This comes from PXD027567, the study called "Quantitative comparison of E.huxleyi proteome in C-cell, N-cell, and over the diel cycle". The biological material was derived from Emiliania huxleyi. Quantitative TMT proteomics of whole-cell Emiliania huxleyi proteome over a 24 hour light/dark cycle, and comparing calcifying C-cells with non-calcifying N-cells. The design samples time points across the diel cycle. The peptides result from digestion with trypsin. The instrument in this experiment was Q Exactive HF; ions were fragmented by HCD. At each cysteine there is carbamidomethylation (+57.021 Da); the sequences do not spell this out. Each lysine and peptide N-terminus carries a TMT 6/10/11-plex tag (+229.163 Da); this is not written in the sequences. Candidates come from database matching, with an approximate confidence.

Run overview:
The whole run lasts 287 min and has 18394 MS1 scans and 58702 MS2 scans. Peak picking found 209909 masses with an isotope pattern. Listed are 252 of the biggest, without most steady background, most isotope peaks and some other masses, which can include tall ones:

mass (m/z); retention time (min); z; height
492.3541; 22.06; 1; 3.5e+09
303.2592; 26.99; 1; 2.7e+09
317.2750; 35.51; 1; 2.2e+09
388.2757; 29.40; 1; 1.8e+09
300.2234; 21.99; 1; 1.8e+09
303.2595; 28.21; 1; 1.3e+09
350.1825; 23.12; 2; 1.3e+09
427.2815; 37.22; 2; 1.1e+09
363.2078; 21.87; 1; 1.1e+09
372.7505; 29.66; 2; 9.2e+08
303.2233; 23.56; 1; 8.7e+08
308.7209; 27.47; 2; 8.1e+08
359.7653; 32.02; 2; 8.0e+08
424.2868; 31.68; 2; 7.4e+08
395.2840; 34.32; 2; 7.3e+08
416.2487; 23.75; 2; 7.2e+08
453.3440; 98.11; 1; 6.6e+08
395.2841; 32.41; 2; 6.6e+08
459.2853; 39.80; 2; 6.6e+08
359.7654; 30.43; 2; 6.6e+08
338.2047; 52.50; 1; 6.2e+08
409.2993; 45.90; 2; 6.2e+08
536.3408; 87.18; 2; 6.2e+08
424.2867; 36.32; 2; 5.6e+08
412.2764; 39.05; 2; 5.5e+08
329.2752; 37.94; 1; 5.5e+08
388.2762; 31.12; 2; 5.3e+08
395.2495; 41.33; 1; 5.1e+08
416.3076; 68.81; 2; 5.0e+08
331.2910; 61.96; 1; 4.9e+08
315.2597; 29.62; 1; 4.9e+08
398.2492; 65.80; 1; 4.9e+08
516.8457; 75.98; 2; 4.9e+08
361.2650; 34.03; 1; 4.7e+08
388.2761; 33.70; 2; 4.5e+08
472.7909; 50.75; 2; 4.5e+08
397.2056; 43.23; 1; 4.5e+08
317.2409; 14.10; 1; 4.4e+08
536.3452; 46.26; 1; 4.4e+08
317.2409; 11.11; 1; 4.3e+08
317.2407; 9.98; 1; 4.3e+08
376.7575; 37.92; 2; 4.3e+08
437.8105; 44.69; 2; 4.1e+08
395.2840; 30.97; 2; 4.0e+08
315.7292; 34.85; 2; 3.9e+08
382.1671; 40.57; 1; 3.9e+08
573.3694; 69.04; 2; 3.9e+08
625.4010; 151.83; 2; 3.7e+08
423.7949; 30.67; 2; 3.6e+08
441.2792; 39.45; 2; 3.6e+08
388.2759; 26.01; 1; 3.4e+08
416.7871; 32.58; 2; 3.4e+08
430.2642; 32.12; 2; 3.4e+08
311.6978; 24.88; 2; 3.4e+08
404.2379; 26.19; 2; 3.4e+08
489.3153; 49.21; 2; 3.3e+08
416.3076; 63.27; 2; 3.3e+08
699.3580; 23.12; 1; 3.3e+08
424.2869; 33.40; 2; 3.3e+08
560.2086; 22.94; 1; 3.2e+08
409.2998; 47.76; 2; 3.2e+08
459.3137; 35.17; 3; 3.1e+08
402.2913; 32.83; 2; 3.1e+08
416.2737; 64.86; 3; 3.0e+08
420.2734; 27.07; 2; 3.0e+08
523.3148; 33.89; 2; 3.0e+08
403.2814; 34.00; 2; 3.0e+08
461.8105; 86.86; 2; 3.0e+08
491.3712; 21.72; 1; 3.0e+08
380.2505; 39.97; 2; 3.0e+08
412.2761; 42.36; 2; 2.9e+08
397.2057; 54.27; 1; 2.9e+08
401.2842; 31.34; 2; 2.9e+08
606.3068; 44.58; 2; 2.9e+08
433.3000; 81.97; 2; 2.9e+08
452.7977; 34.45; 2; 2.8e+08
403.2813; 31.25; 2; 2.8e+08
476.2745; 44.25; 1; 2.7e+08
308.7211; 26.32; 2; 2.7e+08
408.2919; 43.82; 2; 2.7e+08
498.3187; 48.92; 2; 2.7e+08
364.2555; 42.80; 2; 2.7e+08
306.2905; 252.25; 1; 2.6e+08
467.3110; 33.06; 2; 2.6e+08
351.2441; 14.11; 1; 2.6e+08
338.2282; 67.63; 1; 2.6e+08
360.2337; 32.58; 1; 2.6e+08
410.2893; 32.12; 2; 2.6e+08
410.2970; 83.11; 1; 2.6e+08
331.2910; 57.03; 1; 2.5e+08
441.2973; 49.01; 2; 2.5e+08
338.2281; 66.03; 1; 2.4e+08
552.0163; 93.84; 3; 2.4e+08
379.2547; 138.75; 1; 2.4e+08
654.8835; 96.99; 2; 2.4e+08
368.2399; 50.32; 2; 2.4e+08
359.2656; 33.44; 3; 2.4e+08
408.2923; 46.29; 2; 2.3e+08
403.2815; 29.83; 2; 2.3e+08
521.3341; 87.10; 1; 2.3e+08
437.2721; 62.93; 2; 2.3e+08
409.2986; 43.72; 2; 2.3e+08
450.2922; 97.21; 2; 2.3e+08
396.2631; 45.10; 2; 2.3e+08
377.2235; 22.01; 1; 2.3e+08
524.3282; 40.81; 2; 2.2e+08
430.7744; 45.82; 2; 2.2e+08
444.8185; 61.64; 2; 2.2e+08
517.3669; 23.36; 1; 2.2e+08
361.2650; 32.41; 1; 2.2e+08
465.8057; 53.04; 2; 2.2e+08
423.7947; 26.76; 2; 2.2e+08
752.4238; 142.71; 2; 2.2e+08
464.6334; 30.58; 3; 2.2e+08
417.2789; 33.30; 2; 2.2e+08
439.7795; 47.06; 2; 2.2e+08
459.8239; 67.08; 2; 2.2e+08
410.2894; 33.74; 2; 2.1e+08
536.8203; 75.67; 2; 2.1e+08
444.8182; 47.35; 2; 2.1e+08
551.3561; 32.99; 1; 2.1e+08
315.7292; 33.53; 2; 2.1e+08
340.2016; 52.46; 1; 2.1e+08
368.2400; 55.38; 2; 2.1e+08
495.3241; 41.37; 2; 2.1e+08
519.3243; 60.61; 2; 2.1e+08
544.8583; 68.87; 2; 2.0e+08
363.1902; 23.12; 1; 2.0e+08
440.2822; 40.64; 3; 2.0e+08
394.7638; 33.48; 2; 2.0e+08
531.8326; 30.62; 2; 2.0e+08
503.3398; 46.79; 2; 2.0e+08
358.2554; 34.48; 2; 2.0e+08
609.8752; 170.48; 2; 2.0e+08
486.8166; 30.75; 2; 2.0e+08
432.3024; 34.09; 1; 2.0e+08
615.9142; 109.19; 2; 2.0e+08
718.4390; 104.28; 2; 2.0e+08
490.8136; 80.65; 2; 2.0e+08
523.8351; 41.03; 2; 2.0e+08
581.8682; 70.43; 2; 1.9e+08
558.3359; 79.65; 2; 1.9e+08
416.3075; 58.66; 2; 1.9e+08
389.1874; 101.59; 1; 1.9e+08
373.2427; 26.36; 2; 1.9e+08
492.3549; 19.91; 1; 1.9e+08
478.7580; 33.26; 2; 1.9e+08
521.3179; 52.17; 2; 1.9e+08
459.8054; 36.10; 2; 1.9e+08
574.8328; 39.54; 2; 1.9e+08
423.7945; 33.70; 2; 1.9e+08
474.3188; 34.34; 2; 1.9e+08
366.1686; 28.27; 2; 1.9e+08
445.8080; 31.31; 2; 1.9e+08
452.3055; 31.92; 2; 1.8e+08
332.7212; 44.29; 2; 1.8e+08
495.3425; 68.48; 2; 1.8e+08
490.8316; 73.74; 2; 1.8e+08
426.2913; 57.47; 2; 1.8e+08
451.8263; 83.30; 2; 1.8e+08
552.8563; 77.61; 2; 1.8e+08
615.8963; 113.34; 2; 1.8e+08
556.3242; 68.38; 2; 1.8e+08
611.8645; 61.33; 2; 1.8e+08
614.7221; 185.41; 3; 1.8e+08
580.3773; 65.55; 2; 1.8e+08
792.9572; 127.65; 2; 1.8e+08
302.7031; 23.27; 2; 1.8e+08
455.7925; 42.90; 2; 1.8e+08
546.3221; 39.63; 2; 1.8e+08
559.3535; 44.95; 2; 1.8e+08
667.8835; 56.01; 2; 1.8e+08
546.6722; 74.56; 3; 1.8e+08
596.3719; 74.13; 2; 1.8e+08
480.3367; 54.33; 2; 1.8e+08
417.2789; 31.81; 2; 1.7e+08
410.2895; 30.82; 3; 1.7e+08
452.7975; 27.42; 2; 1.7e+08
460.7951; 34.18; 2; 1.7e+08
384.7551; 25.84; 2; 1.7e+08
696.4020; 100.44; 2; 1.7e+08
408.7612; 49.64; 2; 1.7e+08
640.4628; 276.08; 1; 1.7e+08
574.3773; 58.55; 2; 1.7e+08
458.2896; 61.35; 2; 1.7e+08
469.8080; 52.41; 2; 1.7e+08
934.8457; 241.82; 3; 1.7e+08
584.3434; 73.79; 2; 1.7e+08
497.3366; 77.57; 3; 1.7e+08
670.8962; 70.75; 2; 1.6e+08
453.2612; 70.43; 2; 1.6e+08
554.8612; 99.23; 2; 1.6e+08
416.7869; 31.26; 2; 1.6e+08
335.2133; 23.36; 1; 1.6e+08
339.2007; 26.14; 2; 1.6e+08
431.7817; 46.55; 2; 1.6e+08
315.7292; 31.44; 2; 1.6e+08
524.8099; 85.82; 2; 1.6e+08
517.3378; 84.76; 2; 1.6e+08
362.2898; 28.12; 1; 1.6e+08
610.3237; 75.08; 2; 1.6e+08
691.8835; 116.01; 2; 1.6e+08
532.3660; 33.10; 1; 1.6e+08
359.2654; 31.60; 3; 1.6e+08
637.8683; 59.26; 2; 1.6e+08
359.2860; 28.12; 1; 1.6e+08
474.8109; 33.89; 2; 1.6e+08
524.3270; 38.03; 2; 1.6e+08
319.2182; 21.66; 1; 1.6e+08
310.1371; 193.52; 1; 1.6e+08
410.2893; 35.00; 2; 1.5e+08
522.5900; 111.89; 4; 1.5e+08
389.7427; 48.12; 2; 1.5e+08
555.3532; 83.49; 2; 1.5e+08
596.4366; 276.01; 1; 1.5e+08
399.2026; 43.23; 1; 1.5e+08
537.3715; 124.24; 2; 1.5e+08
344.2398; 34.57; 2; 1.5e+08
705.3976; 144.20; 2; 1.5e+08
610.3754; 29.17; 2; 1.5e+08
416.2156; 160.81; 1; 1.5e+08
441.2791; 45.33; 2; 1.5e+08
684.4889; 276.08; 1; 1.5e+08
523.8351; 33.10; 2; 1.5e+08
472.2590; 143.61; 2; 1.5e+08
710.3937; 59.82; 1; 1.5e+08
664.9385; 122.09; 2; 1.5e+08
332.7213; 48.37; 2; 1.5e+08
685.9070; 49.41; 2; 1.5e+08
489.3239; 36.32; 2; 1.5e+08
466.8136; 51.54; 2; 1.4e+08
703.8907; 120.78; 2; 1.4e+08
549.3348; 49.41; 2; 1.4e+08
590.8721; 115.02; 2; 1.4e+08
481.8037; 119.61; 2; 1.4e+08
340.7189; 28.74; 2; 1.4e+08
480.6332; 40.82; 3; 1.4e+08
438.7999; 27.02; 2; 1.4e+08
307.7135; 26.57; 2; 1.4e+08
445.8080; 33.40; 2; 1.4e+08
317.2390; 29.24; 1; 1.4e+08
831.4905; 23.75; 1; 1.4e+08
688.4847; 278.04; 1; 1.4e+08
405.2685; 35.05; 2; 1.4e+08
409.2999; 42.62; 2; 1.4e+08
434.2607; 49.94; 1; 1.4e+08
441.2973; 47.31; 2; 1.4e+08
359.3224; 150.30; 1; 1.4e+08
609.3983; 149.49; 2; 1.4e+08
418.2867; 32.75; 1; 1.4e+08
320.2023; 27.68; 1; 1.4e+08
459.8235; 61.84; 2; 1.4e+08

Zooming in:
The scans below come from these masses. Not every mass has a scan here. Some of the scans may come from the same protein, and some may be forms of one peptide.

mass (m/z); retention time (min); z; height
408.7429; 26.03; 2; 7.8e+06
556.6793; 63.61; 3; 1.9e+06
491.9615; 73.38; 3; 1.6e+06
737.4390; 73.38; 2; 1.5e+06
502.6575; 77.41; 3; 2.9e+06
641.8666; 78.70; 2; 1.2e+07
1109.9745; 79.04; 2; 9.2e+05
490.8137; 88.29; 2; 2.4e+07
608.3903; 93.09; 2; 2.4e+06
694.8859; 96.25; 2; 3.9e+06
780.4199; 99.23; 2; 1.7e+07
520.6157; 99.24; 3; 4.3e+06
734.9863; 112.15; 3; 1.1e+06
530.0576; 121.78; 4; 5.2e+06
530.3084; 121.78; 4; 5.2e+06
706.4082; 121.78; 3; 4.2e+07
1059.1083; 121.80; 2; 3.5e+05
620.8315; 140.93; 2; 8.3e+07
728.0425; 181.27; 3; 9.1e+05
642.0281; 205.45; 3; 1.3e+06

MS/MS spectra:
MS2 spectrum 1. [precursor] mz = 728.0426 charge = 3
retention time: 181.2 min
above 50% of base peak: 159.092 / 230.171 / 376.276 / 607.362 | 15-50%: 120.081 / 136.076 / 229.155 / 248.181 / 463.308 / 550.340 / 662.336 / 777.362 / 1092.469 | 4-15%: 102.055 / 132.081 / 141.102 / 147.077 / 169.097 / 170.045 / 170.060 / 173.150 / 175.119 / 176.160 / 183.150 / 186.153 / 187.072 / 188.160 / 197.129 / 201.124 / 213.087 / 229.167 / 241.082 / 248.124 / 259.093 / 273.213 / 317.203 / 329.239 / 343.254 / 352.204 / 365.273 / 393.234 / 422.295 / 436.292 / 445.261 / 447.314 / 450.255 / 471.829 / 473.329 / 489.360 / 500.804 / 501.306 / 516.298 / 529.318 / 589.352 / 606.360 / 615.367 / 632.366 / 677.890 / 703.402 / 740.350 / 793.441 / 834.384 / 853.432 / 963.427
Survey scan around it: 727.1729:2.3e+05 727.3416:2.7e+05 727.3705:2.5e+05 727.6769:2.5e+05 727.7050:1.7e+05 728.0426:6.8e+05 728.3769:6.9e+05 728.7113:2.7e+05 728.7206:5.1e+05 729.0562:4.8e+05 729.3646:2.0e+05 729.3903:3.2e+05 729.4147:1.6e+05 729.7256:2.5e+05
Putative IDs:
- YGPDDGEELALWGSSK, 0.99
Source protein: Vacuolar import/degradation Vid27 C-terminal domain-containing protein (EMIHUDRAFT_434759, R1EZN3)
Matched peaks:
102.055: E immonium
136.076: Y immonium
159.092: W immonium
187.072: internal-GE
213.087: internal-PD
230.171: cleaved tag
241.082: internal-EE-H2O
259.093: internal-EE
376.276: y1
393.234: b1
450.255: b2
463.308: y2
550.340: y3
589.352: y4-H2O
607.362: y4
662.336: b4
777.362: b5
793.441: y5
834.384: b6
963.427: b7
1092.469: b8

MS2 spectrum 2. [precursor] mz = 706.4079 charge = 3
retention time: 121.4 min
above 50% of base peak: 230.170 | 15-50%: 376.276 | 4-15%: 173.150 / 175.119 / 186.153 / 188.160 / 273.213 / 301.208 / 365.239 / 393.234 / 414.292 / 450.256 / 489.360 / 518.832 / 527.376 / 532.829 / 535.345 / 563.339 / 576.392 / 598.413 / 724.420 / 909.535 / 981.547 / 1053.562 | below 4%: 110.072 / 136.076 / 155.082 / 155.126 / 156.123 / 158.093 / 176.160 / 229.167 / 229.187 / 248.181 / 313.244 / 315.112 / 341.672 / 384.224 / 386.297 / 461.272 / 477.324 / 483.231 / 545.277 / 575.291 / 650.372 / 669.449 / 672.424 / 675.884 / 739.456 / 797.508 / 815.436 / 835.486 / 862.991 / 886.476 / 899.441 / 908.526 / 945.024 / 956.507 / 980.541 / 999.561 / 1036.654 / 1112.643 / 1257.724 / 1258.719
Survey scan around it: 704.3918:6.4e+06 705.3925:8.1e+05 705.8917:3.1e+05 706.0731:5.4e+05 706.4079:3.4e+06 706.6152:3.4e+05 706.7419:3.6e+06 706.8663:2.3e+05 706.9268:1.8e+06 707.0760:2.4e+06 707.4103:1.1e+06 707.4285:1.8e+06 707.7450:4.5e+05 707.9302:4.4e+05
Putative IDs:
- YGLSGKPGCYSLK, 0.99
Source protein: Uncharacterized protein (EMIHUDRAFT_470138, R1CA24)
Matched peaks:
136.076: Y immonium
230.170: cleaved tag
315.112: internal-PGC
365.239: a1
376.276: y1
393.234: b1
450.256: b2
489.360: y2
532.829: b6++
535.345: a3
563.339: b3
576.392: y3
650.372: b4
739.456: y4
862.991: y12++
956.507: y6
1053.562: y7

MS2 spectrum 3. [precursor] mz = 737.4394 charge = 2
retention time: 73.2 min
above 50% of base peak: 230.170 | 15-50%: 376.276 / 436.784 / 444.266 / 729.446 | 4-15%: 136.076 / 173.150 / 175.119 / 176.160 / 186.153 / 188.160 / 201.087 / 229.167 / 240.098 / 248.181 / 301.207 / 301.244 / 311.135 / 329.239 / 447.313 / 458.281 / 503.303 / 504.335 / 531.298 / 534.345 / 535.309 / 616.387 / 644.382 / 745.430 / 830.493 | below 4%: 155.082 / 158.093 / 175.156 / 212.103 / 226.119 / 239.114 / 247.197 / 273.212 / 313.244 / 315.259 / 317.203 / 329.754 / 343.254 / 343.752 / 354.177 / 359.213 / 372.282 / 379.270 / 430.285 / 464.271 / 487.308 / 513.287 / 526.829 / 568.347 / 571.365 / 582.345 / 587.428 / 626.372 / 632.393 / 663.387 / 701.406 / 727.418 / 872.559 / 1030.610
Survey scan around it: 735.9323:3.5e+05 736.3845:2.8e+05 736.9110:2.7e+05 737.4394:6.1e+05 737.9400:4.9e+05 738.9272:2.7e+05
Putative IDs:
- VDSITPQQK, 0.99
Source protein: Vacuolar import/degradation Vid27 C-terminal domain-containing protein (EMIHUDRAFT_434759, R1EZN3)
Matched peaks:
230.170: cleaved tag
301.244: a1
329.239: b1
354.177: internal-PQQ
376.276: y1
444.266: b2
487.308: y2-NH3
503.303: a3
504.335: y2
513.287: b3-H2O
531.298: b3
616.387: a4
626.372: b4-H2O
632.393: y3
644.382: b4
727.418: b5-H2O
729.446: y4
745.430: b5
830.493: y5
1030.610: y7

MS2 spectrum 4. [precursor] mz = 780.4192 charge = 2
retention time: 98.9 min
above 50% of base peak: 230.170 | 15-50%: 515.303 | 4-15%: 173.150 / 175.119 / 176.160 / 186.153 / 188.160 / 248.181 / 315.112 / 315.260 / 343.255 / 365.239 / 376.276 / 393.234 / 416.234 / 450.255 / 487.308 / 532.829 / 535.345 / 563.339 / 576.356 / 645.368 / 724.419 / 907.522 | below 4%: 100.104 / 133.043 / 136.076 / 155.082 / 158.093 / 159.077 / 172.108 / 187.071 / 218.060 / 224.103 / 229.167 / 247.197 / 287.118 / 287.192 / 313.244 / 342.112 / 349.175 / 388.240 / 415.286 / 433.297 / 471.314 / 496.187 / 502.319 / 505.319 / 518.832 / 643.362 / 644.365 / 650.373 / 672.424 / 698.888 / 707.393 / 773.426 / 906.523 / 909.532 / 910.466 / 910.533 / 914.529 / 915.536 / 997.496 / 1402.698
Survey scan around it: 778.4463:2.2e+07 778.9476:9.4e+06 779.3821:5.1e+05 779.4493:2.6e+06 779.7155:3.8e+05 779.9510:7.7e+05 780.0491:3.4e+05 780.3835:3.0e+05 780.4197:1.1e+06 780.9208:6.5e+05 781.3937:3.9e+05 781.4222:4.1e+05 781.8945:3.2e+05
Relative to scan 2, this peptide measures about 557.38 Da lighter. The peaks in common include scan 2's b1, b2, b3, b4 and b6++. Moved by the same mass: that scan's y7 to 496.187 (y4 here).
Putative IDs:
- YGLSGKPGCY, 0.99
Source protein: Uncharacterized protein (EMIHUDRAFT_470138, R1CA24)
Matched peaks:
133.043: C(cam) immonium
136.076: Y immonium
230.170: cleaved tag
342.112: y2
365.239: a1
393.234: b1
450.255: b2
496.187: y4
532.829: b6++
535.345: a3
563.339: b3
650.373: b4
707.393: b5
910.466: y6
997.496: y7

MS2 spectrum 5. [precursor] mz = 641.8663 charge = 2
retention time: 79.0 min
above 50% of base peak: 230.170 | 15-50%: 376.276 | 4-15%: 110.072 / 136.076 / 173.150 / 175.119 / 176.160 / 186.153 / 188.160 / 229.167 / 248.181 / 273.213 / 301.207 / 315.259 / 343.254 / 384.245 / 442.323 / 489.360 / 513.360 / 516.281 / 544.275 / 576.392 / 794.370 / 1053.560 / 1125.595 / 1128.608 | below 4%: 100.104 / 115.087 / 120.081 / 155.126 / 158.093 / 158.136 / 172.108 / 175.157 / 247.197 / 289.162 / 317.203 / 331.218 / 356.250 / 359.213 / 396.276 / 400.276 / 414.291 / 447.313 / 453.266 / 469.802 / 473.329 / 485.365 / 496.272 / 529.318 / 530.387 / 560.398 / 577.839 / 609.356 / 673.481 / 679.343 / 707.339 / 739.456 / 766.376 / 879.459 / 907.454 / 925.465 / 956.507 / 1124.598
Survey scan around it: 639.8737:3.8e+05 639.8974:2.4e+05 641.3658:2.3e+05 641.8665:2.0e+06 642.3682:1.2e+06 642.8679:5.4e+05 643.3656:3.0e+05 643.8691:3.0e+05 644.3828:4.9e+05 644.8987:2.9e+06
Relative to scan 2, this peptide measures about 834.48 Da lighter. The peaks in common include scan 2's y1, y2, y3, y4 and y6.
Putative IDs:
- PGCYSLK, 0.99
Source protein: Uncharacterized protein (EMIHUDRAFT_470138, R1CA24)
Matched peaks:
136.076: Y immonium
230.170: cleaved tag
356.250: a2
376.276: y1
384.245: b2
489.360: y2
516.281: a3
544.275: b3
576.392: y3
679.343: a4
707.339: b4
739.456: y4
766.376: a5
794.370: b5
879.459: a6
907.454: b6
956.507: y6

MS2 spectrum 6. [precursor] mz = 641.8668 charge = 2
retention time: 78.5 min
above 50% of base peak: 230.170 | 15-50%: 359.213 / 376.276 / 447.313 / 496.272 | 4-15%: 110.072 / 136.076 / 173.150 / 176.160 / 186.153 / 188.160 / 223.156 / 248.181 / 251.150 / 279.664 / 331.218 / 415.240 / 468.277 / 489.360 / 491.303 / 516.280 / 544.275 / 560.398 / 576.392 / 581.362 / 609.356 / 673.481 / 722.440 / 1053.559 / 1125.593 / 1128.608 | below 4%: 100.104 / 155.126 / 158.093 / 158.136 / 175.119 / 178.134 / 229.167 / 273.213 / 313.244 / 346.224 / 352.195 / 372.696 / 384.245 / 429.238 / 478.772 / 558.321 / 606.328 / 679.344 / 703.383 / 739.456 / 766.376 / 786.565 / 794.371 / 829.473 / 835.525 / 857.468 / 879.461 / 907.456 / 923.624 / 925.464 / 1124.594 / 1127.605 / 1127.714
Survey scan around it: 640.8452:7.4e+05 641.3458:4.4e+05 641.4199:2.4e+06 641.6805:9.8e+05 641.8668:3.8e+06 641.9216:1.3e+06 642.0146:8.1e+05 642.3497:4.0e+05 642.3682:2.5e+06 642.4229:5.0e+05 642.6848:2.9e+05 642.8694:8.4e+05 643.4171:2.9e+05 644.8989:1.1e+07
Same precursor as scan 5. Recurring here: scan 5's b2, b3, b5, b6, y1, y2, y3 and y4.
Putative IDs:
- PGCYSLK, 0.95
Source protein: Uncharacterized protein (EMIHUDRAFT_470138, R1CA24)
Matched peaks:
136.076: Y immonium
230.170: cleaved tag
376.276: y1
384.245: b2
489.360: y2
516.280: a3
544.275: b3
576.392: y3
739.456: y4
766.376: a5
794.371: b5
879.461: a6
907.456: b6

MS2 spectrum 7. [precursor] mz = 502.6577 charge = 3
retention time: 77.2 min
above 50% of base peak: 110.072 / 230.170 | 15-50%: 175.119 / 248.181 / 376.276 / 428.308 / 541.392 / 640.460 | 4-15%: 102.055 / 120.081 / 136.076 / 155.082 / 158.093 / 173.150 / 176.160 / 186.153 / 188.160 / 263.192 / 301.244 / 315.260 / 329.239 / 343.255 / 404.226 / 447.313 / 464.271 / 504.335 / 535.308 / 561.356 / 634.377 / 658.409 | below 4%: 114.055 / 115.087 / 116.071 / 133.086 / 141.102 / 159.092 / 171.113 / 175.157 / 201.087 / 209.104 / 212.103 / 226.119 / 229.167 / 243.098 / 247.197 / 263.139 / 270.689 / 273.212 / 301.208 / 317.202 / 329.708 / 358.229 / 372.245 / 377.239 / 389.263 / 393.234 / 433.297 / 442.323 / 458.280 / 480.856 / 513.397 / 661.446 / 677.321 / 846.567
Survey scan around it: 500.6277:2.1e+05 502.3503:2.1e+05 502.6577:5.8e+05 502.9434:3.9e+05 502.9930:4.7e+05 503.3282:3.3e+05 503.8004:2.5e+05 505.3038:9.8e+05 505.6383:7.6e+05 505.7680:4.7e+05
Putative IDs:
- VVIVHAPGGAK, 0.99
Source protein: Superoxide dismutase copper/zinc binding domain-containing protein (EMIHUDRAFT_349782, R1C5X5)
Matched peaks:
110.072: H immonium
155.082: internal-PG
209.104: internal-HA
212.103: internal-PGG
226.119: internal-APG
230.170: cleaved tag
301.244: a1
329.239: b1
329.708: y5++
376.276: y1
389.263: b5++
428.308: b2
447.313: y2
504.335: y3
513.397: a3
541.392: b3
561.356: y4
640.460: b4
658.409: y5

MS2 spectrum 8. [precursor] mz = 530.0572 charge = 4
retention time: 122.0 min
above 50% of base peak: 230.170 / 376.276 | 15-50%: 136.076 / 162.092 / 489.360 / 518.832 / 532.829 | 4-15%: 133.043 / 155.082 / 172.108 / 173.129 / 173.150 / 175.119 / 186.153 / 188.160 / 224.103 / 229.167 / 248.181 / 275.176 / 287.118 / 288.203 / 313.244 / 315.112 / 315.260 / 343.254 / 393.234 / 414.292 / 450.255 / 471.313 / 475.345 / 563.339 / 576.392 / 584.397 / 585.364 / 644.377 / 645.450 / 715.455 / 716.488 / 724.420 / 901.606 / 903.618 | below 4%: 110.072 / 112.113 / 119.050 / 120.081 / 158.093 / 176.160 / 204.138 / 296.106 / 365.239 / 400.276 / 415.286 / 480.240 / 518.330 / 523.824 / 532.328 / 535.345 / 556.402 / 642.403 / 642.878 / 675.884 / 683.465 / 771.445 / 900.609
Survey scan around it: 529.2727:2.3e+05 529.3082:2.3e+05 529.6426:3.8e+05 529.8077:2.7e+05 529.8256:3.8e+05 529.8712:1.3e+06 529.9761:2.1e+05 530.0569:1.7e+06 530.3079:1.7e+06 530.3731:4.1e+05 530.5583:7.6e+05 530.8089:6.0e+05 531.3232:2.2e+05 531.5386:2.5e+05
Same neutral mass as scan 2, in a different charge state. Recurring here: scan 2's b1, b2, b3, b6++, y1, y2 and y3.
Putative IDs:
- YGLSGKPGCYSLK, 0.99
Source protein: Uncharacterized protein (EMIHUDRAFT_470138, R1CA24)
Matched peaks:
133.043: C(cam) immonium
136.076: Y immonium
230.170: cleaved tag
315.112: internal-PGC
365.239: a1
376.276: y1
393.234: b1
450.255: b2
489.360: y2
523.824: b6-H2O++
532.829: b6++
535.345: a3
563.339: b3
576.392: y3

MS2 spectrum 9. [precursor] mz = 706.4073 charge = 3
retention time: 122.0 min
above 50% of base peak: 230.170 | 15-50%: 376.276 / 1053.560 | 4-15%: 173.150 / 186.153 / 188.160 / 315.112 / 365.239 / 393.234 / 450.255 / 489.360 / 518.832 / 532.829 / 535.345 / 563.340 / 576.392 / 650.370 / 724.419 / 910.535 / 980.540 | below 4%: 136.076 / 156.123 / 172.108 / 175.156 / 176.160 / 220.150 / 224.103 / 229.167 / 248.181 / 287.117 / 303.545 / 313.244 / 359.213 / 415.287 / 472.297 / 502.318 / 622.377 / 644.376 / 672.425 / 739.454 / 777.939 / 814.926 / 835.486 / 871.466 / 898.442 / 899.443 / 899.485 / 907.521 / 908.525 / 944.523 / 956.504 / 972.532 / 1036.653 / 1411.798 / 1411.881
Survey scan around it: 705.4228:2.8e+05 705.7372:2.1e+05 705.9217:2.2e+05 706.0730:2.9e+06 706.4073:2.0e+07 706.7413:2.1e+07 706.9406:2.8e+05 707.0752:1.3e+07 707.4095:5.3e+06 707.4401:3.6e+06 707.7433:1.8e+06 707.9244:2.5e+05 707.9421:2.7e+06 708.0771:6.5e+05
The same neutral mass as scan 8, in a different charge state and at about the same time. Recurring here: that scan's b1, b2, b3, b6++, y1, y2 and y3.
Putative IDs:
- YGLSGKPGCYSLK, 0.99
Source protein: Uncharacterized protein (EMIHUDRAFT_470138, R1CA24)
Matched peaks:
136.076: Y immonium
230.170: cleaved tag
315.112: internal-PGC
365.239: a1
376.276: y1
393.234: b1
450.255: b2
489.360: y2
502.318: internal-SGK
532.829: b6++
535.345: a3
563.340: b3
576.392: y3
622.377: a4
650.370: b4
739.454: y4
777.939: y10++
814.926: b11++
871.466: b12++
899.485: y5
956.504: y6
1053.560: y7

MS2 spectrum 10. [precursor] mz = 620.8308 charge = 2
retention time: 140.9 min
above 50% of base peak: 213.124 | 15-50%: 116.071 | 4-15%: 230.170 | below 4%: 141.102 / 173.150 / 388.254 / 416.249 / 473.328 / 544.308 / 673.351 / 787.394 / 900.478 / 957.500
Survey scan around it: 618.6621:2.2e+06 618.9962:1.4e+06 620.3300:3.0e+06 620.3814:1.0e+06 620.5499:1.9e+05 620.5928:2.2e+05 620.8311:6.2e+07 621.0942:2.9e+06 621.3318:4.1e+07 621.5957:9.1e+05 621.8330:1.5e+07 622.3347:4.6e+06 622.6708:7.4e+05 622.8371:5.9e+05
Putative IDs:
- WQENLGAPP, 0.99
Source protein: Uncharacterized protein (EMIHUDRAFT_470138, R1CA24)
Matched peaks:
116.071: y1
213.124: y2
230.170: cleaved tag
388.254: a1
416.249: b1
544.308: b2
673.351: b3
787.394: b4
900.478: b5
957.500: b6

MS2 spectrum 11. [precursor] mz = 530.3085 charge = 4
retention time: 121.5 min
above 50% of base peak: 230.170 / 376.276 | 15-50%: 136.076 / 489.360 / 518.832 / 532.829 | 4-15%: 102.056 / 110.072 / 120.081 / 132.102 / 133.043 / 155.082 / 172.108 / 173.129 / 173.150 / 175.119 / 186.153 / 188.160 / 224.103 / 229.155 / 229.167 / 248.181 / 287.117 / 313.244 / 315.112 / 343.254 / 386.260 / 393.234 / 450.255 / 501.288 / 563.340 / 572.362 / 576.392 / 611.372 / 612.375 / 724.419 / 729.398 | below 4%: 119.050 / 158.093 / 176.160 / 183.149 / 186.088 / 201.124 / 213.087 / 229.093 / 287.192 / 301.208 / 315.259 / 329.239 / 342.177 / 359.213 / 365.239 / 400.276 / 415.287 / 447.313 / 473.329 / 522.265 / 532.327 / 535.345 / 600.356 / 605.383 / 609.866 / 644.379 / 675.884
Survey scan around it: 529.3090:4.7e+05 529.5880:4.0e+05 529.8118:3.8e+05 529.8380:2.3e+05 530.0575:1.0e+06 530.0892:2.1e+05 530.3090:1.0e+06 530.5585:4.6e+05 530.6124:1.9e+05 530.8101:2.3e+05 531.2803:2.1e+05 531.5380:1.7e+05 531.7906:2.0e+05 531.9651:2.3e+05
Putative IDs:
- YGLSGKPGCYSLK picked at isotope +1, 0.99
Source protein: Uncharacterized protein (EMIHUDRAFT_470138, R1CA24)
Matched peaks:
133.043: C(cam) immonium
136.076: Y immonium
230.170: cleaved tag
315.112: internal-PGC
365.239: a1
376.276: y1
393.234: b1
450.255: b2
489.360: y2
532.829: b6++
535.345: a3
563.340: b3
576.392: y3
609.866: b8++

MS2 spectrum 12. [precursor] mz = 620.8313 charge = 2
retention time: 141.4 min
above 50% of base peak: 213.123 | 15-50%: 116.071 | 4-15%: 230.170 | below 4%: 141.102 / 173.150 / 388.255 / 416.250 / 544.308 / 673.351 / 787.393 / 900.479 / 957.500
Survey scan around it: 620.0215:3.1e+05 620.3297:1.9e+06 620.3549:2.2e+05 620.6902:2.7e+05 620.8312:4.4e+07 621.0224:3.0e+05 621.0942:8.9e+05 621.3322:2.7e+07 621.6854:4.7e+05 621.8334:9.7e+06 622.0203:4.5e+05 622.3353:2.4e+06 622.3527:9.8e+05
The same precursor as scan 10. Shared peaks include that scan's b1, b2, b3, b4, b5, b6, y1 and y2.
Putative IDs:
- WQENLGAPP, 0.99
Source protein: Uncharacterized protein (EMIHUDRAFT_470138, R1CA24)
Matched peaks:
116.071: y1
213.123: y2
230.170: cleaved tag
388.255: a1
416.250: b1
544.308: b2
673.351: b3
787.393: b4
900.479: b5
957.500: b6

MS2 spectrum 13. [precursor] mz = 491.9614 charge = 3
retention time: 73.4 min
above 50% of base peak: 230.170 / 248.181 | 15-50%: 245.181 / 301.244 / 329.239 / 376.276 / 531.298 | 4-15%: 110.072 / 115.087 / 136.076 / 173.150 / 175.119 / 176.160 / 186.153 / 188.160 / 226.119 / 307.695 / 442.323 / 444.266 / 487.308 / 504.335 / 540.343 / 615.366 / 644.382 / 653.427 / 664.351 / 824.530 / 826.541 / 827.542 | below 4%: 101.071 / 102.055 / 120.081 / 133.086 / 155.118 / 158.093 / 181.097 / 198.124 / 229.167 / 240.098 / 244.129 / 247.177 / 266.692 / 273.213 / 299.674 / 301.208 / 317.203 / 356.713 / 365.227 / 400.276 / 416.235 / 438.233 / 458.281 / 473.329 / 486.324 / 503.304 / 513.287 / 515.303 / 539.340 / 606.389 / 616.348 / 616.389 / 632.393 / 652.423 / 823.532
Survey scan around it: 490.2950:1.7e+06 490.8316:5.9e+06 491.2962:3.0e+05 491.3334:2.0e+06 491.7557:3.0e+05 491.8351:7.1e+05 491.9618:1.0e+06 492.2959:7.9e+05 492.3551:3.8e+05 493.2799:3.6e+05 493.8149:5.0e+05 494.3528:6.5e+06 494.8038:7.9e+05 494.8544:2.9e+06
Same neutral mass as scan 3, at another charge and at about the same time. Shared peaks include scan 3's b1, b2, b3, b4, y1, y2 and y3.
Putative IDs:
- VDSITPQQK, 0.99
Source protein: Vacuolar import/degradation Vid27 C-terminal domain-containing protein (EMIHUDRAFT_434759, R1EZN3)
Matched peaks:
101.071: Q immonium
230.170: cleaved tag
301.244: a1
329.239: b1
356.713: y4-NH3++
365.227: y4++
376.276: y1
444.266: b2
486.324: y2-H2O
487.308: y2-NH3
503.304: a3
504.335: y2
513.287: b3-H2O
531.298: b3
615.366: y3-NH3
616.389: a4
632.393: y3
644.382: b4

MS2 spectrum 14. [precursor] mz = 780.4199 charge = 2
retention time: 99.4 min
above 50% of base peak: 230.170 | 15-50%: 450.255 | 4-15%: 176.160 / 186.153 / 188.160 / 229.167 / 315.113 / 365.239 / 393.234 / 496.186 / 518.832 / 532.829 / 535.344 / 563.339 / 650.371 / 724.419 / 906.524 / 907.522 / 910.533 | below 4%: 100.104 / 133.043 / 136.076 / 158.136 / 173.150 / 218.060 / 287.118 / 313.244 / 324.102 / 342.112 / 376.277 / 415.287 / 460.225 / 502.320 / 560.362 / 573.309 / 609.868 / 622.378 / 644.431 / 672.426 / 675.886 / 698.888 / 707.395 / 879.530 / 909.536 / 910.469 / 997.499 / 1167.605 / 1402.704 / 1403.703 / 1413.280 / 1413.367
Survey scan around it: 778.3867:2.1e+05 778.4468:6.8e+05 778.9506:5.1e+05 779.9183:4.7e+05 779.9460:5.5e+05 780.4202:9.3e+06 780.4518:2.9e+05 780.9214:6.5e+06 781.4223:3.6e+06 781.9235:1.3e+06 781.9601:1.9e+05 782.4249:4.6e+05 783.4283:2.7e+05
The same precursor as scan 4. Shared peaks include scan 4's b3, b4, b5, b6++, y2, y4, y6 and y7.
Putative IDs:
- YGLSGKPGCY, 0.99
Source protein: Uncharacterized protein (EMIHUDRAFT_470138, R1CA24)
Matched peaks:
133.043: C(cam) immonium
136.076: Y immonium
230.170: cleaved tag
315.113: internal-PGC
324.102: y2-H2O
342.112: y2
365.239: a1
393.234: b1
450.255: b2
496.186: y4
502.320: internal-SGK
532.829: b6++
535.344: a3
563.339: b3
609.868: b8++
622.378: a4
650.371: b4
707.395: b5
910.469: y6
997.499: y7
1167.605: y9

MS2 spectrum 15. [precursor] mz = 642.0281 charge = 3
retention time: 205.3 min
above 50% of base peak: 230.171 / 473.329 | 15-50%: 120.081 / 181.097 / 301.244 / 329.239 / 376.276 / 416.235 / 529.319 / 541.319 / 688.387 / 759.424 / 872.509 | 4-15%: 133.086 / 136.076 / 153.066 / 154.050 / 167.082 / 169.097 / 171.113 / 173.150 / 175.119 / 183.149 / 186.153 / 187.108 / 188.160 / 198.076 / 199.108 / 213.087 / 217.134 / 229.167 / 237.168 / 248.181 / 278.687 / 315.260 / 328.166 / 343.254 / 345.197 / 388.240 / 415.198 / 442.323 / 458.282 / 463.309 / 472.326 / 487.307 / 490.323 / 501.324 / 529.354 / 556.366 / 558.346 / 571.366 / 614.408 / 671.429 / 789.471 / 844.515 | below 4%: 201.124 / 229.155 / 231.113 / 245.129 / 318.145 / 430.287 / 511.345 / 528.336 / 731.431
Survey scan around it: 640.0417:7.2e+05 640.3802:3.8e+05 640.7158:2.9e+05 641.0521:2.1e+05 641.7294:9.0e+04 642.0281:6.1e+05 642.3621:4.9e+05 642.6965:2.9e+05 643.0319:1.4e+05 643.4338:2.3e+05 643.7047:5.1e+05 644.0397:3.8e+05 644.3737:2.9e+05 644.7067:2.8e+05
Putative IDs:
- VPDFALPTFSM[Oxidation]PK, 0.75
Source protein: Uncharacterized protein (EHUX00137_LOCUS39208, A0A7S3TIX7), if the peptide is right
Matched peaks:
120.081: F immonium
230.171: cleaved tag
237.168: y2++
301.244: a1
329.239: b1
345.197: y4-H2O++
376.276: y1
473.329: y2
541.319: b3
556.366: y3-CH4SO
688.387: b4
731.431: a5
759.424: b5
844.515: a6
872.509: b6

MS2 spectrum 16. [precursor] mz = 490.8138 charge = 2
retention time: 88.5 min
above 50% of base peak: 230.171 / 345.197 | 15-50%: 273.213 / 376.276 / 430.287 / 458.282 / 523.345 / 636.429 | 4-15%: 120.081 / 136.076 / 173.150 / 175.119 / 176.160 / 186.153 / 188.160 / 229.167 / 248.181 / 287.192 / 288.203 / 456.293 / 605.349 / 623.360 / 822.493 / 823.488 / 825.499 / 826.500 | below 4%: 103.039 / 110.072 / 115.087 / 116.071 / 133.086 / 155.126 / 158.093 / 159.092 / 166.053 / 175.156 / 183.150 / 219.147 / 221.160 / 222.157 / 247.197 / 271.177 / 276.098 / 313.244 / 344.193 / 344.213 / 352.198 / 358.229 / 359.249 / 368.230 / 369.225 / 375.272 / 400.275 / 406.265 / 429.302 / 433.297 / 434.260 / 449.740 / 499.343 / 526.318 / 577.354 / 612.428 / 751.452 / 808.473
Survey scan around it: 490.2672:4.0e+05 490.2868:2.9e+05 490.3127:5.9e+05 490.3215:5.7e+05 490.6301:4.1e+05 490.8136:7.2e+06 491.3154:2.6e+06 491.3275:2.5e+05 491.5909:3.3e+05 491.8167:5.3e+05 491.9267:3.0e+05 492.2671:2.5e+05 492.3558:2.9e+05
Putative IDs: none found

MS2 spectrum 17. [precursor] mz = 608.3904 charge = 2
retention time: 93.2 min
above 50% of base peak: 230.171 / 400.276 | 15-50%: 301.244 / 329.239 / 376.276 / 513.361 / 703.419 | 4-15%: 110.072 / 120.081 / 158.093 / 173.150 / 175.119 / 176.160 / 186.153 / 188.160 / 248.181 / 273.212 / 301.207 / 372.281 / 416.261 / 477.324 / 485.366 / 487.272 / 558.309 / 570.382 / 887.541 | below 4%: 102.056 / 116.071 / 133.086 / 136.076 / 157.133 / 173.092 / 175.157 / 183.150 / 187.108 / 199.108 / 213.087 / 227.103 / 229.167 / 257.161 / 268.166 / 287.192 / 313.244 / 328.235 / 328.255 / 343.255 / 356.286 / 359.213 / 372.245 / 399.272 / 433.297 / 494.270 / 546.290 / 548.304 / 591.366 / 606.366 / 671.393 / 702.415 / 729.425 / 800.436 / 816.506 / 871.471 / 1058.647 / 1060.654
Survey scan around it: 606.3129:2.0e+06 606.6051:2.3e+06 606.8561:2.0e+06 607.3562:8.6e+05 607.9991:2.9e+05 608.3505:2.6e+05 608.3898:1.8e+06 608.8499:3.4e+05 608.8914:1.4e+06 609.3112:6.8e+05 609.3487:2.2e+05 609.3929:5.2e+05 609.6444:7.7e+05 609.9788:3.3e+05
Putative IDs: unassigned

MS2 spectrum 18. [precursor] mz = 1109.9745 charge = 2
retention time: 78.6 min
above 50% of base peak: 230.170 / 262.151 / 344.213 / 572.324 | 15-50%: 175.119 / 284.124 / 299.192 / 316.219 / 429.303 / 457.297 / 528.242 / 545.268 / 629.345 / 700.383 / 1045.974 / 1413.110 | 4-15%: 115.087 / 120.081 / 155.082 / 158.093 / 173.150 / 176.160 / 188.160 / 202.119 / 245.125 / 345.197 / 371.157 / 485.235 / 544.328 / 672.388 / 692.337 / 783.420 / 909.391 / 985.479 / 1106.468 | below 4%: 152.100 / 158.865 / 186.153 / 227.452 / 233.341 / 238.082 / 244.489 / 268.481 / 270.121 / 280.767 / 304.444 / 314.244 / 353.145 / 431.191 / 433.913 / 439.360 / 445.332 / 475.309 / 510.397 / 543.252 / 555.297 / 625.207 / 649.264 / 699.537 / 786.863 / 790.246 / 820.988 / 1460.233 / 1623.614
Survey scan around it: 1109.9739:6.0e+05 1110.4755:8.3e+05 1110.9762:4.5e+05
Putative IDs:
- NLDGAM[Oxidation]SDM[Oxidation]NGCFPGESR, 0.99
Source protein: Uncharacterized protein (EMIHUDRAFT_470138, R1CA24)
Matched peaks:
120.081: F immonium
155.082: internal-PG
158.093: y1-NH3
175.119: y1
230.170: cleaved tag
245.125: y2-NH3
262.151: y2
284.124: internal-PGE
316.219: a1
344.213: b1
371.157: internal-PGES
429.303: a2
431.191: y4-NH3
457.297: b2
528.242: y5-NH3
544.328: a3
545.268: y5
555.297: b3-NH3
572.324: b3
629.345: b4
672.388: a5
692.337: y6
700.383: b5
783.420: b6-CH4SO
909.391: y8
985.479: b8-CH4SO
1106.468: y10-CH4SO

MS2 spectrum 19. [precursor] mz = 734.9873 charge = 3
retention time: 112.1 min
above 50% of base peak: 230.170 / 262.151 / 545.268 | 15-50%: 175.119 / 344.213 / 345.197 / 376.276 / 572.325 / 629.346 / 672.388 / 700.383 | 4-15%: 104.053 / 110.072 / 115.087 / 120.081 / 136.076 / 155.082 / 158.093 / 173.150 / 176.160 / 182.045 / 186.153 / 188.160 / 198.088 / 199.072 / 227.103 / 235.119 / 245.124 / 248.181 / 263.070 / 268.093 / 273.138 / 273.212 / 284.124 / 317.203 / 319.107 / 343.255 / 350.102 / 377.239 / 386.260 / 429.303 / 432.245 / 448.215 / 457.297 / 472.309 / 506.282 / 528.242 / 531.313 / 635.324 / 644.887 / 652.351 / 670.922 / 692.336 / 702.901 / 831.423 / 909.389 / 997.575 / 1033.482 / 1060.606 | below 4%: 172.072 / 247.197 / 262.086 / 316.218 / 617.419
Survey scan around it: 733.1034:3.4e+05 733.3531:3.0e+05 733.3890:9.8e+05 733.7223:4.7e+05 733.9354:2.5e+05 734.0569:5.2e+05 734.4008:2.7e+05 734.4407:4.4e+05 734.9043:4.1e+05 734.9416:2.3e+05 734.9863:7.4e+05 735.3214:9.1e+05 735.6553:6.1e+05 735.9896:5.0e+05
Against scan 18, this peptide measures about 15.99 Da lighter. The peaks in common include scan 18's b3, b4, b5, y1, y2, y5, y6 and y8.
Putative IDs:
- NLDGAMSDM[Oxidation]NGCFPGESR, 0.99
Source protein: Uncharacterized protein (EMIHUDRAFT_470138, R1CA24)
Matched peaks:
104.053: M immonium
120.081: F immonium
155.082: internal-PG
158.093: y1-NH3
172.072: internal-NG
175.119: y1
230.170: cleaved tag
245.124: y2-NH3
262.086: internal-M[Oxidation]N
262.151: y2
263.070: internal-DM[Oxidation]
273.138: y5++
284.124: internal-PGE
316.218: a1
319.107: internal-M[Oxidation]NG
344.213: b1
350.102: internal-SDM[Oxidation]
429.303: a2
448.215: y4
457.297: b2
528.242: y5-NH3
545.268: y5
572.325: b3
629.346: b4
672.388: a5
692.336: y6
700.383: b5
831.423: b6
909.389: y8
1033.482: b8

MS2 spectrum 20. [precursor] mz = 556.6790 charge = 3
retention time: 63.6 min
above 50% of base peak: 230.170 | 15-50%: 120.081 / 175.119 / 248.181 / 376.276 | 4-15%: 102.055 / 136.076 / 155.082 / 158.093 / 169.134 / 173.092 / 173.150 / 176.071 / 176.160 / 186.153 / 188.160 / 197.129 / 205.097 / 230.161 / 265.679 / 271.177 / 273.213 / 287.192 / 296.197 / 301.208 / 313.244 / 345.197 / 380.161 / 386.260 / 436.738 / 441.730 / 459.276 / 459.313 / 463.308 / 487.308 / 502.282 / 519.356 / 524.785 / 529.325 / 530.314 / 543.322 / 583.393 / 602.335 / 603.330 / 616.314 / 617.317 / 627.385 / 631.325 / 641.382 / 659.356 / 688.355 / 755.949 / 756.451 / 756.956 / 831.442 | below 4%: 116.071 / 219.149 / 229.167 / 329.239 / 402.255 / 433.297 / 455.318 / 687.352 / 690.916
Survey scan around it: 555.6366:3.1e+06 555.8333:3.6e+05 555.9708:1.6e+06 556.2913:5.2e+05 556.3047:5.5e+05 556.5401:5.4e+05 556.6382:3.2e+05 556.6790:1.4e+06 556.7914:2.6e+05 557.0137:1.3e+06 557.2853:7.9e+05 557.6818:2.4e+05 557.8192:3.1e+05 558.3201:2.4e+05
Putative IDs:
- GTNEPKPVVLR, 0.99
Source protein: Vacuolar import/degradation Vid27 C-terminal domain-containing protein (EMIHUDRAFT_434759, R1EZN3)
Matched peaks:
102.055: E immonium
158.093: y1-NH3
175.119: y1
230.170: cleaved tag
271.177: y2-NH3
287.192: b1
296.197: internal-PVV
502.282: b3
519.356: y7++
543.322: b6++
583.393: y5
603.330: a4
631.325: b4
641.382: b8++
690.916: b9++

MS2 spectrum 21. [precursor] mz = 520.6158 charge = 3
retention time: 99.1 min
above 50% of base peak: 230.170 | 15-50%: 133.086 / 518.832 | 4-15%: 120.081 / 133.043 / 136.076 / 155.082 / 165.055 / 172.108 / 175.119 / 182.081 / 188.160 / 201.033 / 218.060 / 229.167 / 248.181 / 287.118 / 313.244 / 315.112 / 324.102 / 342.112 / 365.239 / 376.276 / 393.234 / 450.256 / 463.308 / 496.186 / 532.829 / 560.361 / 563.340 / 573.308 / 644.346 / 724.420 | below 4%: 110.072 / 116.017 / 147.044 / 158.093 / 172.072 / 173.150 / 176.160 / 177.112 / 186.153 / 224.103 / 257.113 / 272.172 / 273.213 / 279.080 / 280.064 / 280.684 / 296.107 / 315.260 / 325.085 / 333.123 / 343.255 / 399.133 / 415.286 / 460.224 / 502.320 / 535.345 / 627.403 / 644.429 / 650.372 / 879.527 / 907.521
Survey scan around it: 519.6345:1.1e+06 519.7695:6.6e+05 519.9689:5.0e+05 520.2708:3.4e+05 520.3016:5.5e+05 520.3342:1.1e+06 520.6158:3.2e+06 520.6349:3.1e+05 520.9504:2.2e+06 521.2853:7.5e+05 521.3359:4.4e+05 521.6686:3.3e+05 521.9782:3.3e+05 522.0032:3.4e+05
Same neutral mass as scan 14, in a different charge state and at about the same time. The peaks in common include that scan's b1, b2, b3, b4, b6++, y2 and y4.
Putative IDs:
- YGLSGKPGCY, 0.99
Source protein: Uncharacterized protein (EMIHUDRAFT_470138, R1CA24)
Matched peaks:
133.043: C(cam) immonium
136.076: Y immonium
182.081: y1
230.170: cleaved tag
324.102: y2-H2O
342.112: y2
365.239: a1
393.234: b1
399.133: y3
450.256: b2
496.186: y4
532.829: b6++
535.345: a3
563.340: b3
650.372: b4

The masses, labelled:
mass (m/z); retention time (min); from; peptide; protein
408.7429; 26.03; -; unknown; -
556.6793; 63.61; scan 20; GTNEPKPVVLR; Vacuolar import/degradation Vid27 C-terminal domain-containing protein (R1EZN3)
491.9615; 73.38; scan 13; VDSITPQQK; Vacuolar import/degradation Vid27 C-terminal domain-containing protein (R1EZN3)
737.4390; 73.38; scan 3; VDSITPQQK; Vacuolar import/degradation Vid27 C-terminal domain-containing protein (R1EZN3)
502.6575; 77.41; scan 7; VVIVHAPGGAK; Superoxide dismutase copper/zinc binding domain-containing protein (R1C5X5)
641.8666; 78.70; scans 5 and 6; PGCYSLK; Uncharacterized protein (R1CA24)
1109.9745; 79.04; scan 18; NLDGAM[Oxidation]SDM[Oxidation]NGCFPGESR; Uncharacterized protein (R1CA24)
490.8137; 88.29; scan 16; unknown; -
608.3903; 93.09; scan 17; unknown; -
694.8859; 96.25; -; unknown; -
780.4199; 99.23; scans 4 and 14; YGLSGKPGCY; Uncharacterized protein (R1CA24)
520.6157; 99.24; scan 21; YGLSGKPGCY; Uncharacterized protein (R1CA24)
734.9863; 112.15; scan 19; NLDGAMSDM[Oxidation]NGCFPGESR; Uncharacterized protein (R1CA24)
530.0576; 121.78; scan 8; YGLSGKPGCYSLK; Uncharacterized protein (R1CA24)
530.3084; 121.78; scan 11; YGLSGKPGCYSLK picked at isotope +1; Uncharacterized protein (R1CA24)
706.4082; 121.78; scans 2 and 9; YGLSGKPGCYSLK; Uncharacterized protein (R1CA24)
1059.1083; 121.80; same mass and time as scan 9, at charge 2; YGLSGKPGCYSLK; Uncharacterized protein (R1CA24)
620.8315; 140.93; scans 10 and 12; WQENLGAPP; Uncharacterized protein (R1CA24)
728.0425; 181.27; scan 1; YGPDDGEELALWGSSK; Vacuolar import/degradation Vid27 C-terminal domain-containing protein (R1EZN3)
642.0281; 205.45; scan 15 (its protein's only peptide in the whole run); VPDFALPTFSM[Oxidation]PK (uncertain); Uncharacterized protein (A0A7S3TIX7), if the peptide is right (rests on one peptide)

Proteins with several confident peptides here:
- Scans 1, 3, 13 and 20: 3 peptides of Vacuolar import/degradation Vid27 C-terminal domain-containing protein (EMIHUDRAFT_434759, R1EZN3). These scans cover residues 25-33, 163-173 and 184-199 of its 284 residues.
- Scans 2, 4, 5, 6, 8, 9, 10, 11, 12, 14, 18, 19 and 21: 5 peptides of Uncharacterized protein (EMIHUDRAFT_470138, R1CA24). These scans cover residues 67-84 and 115-136 of its 136 residues.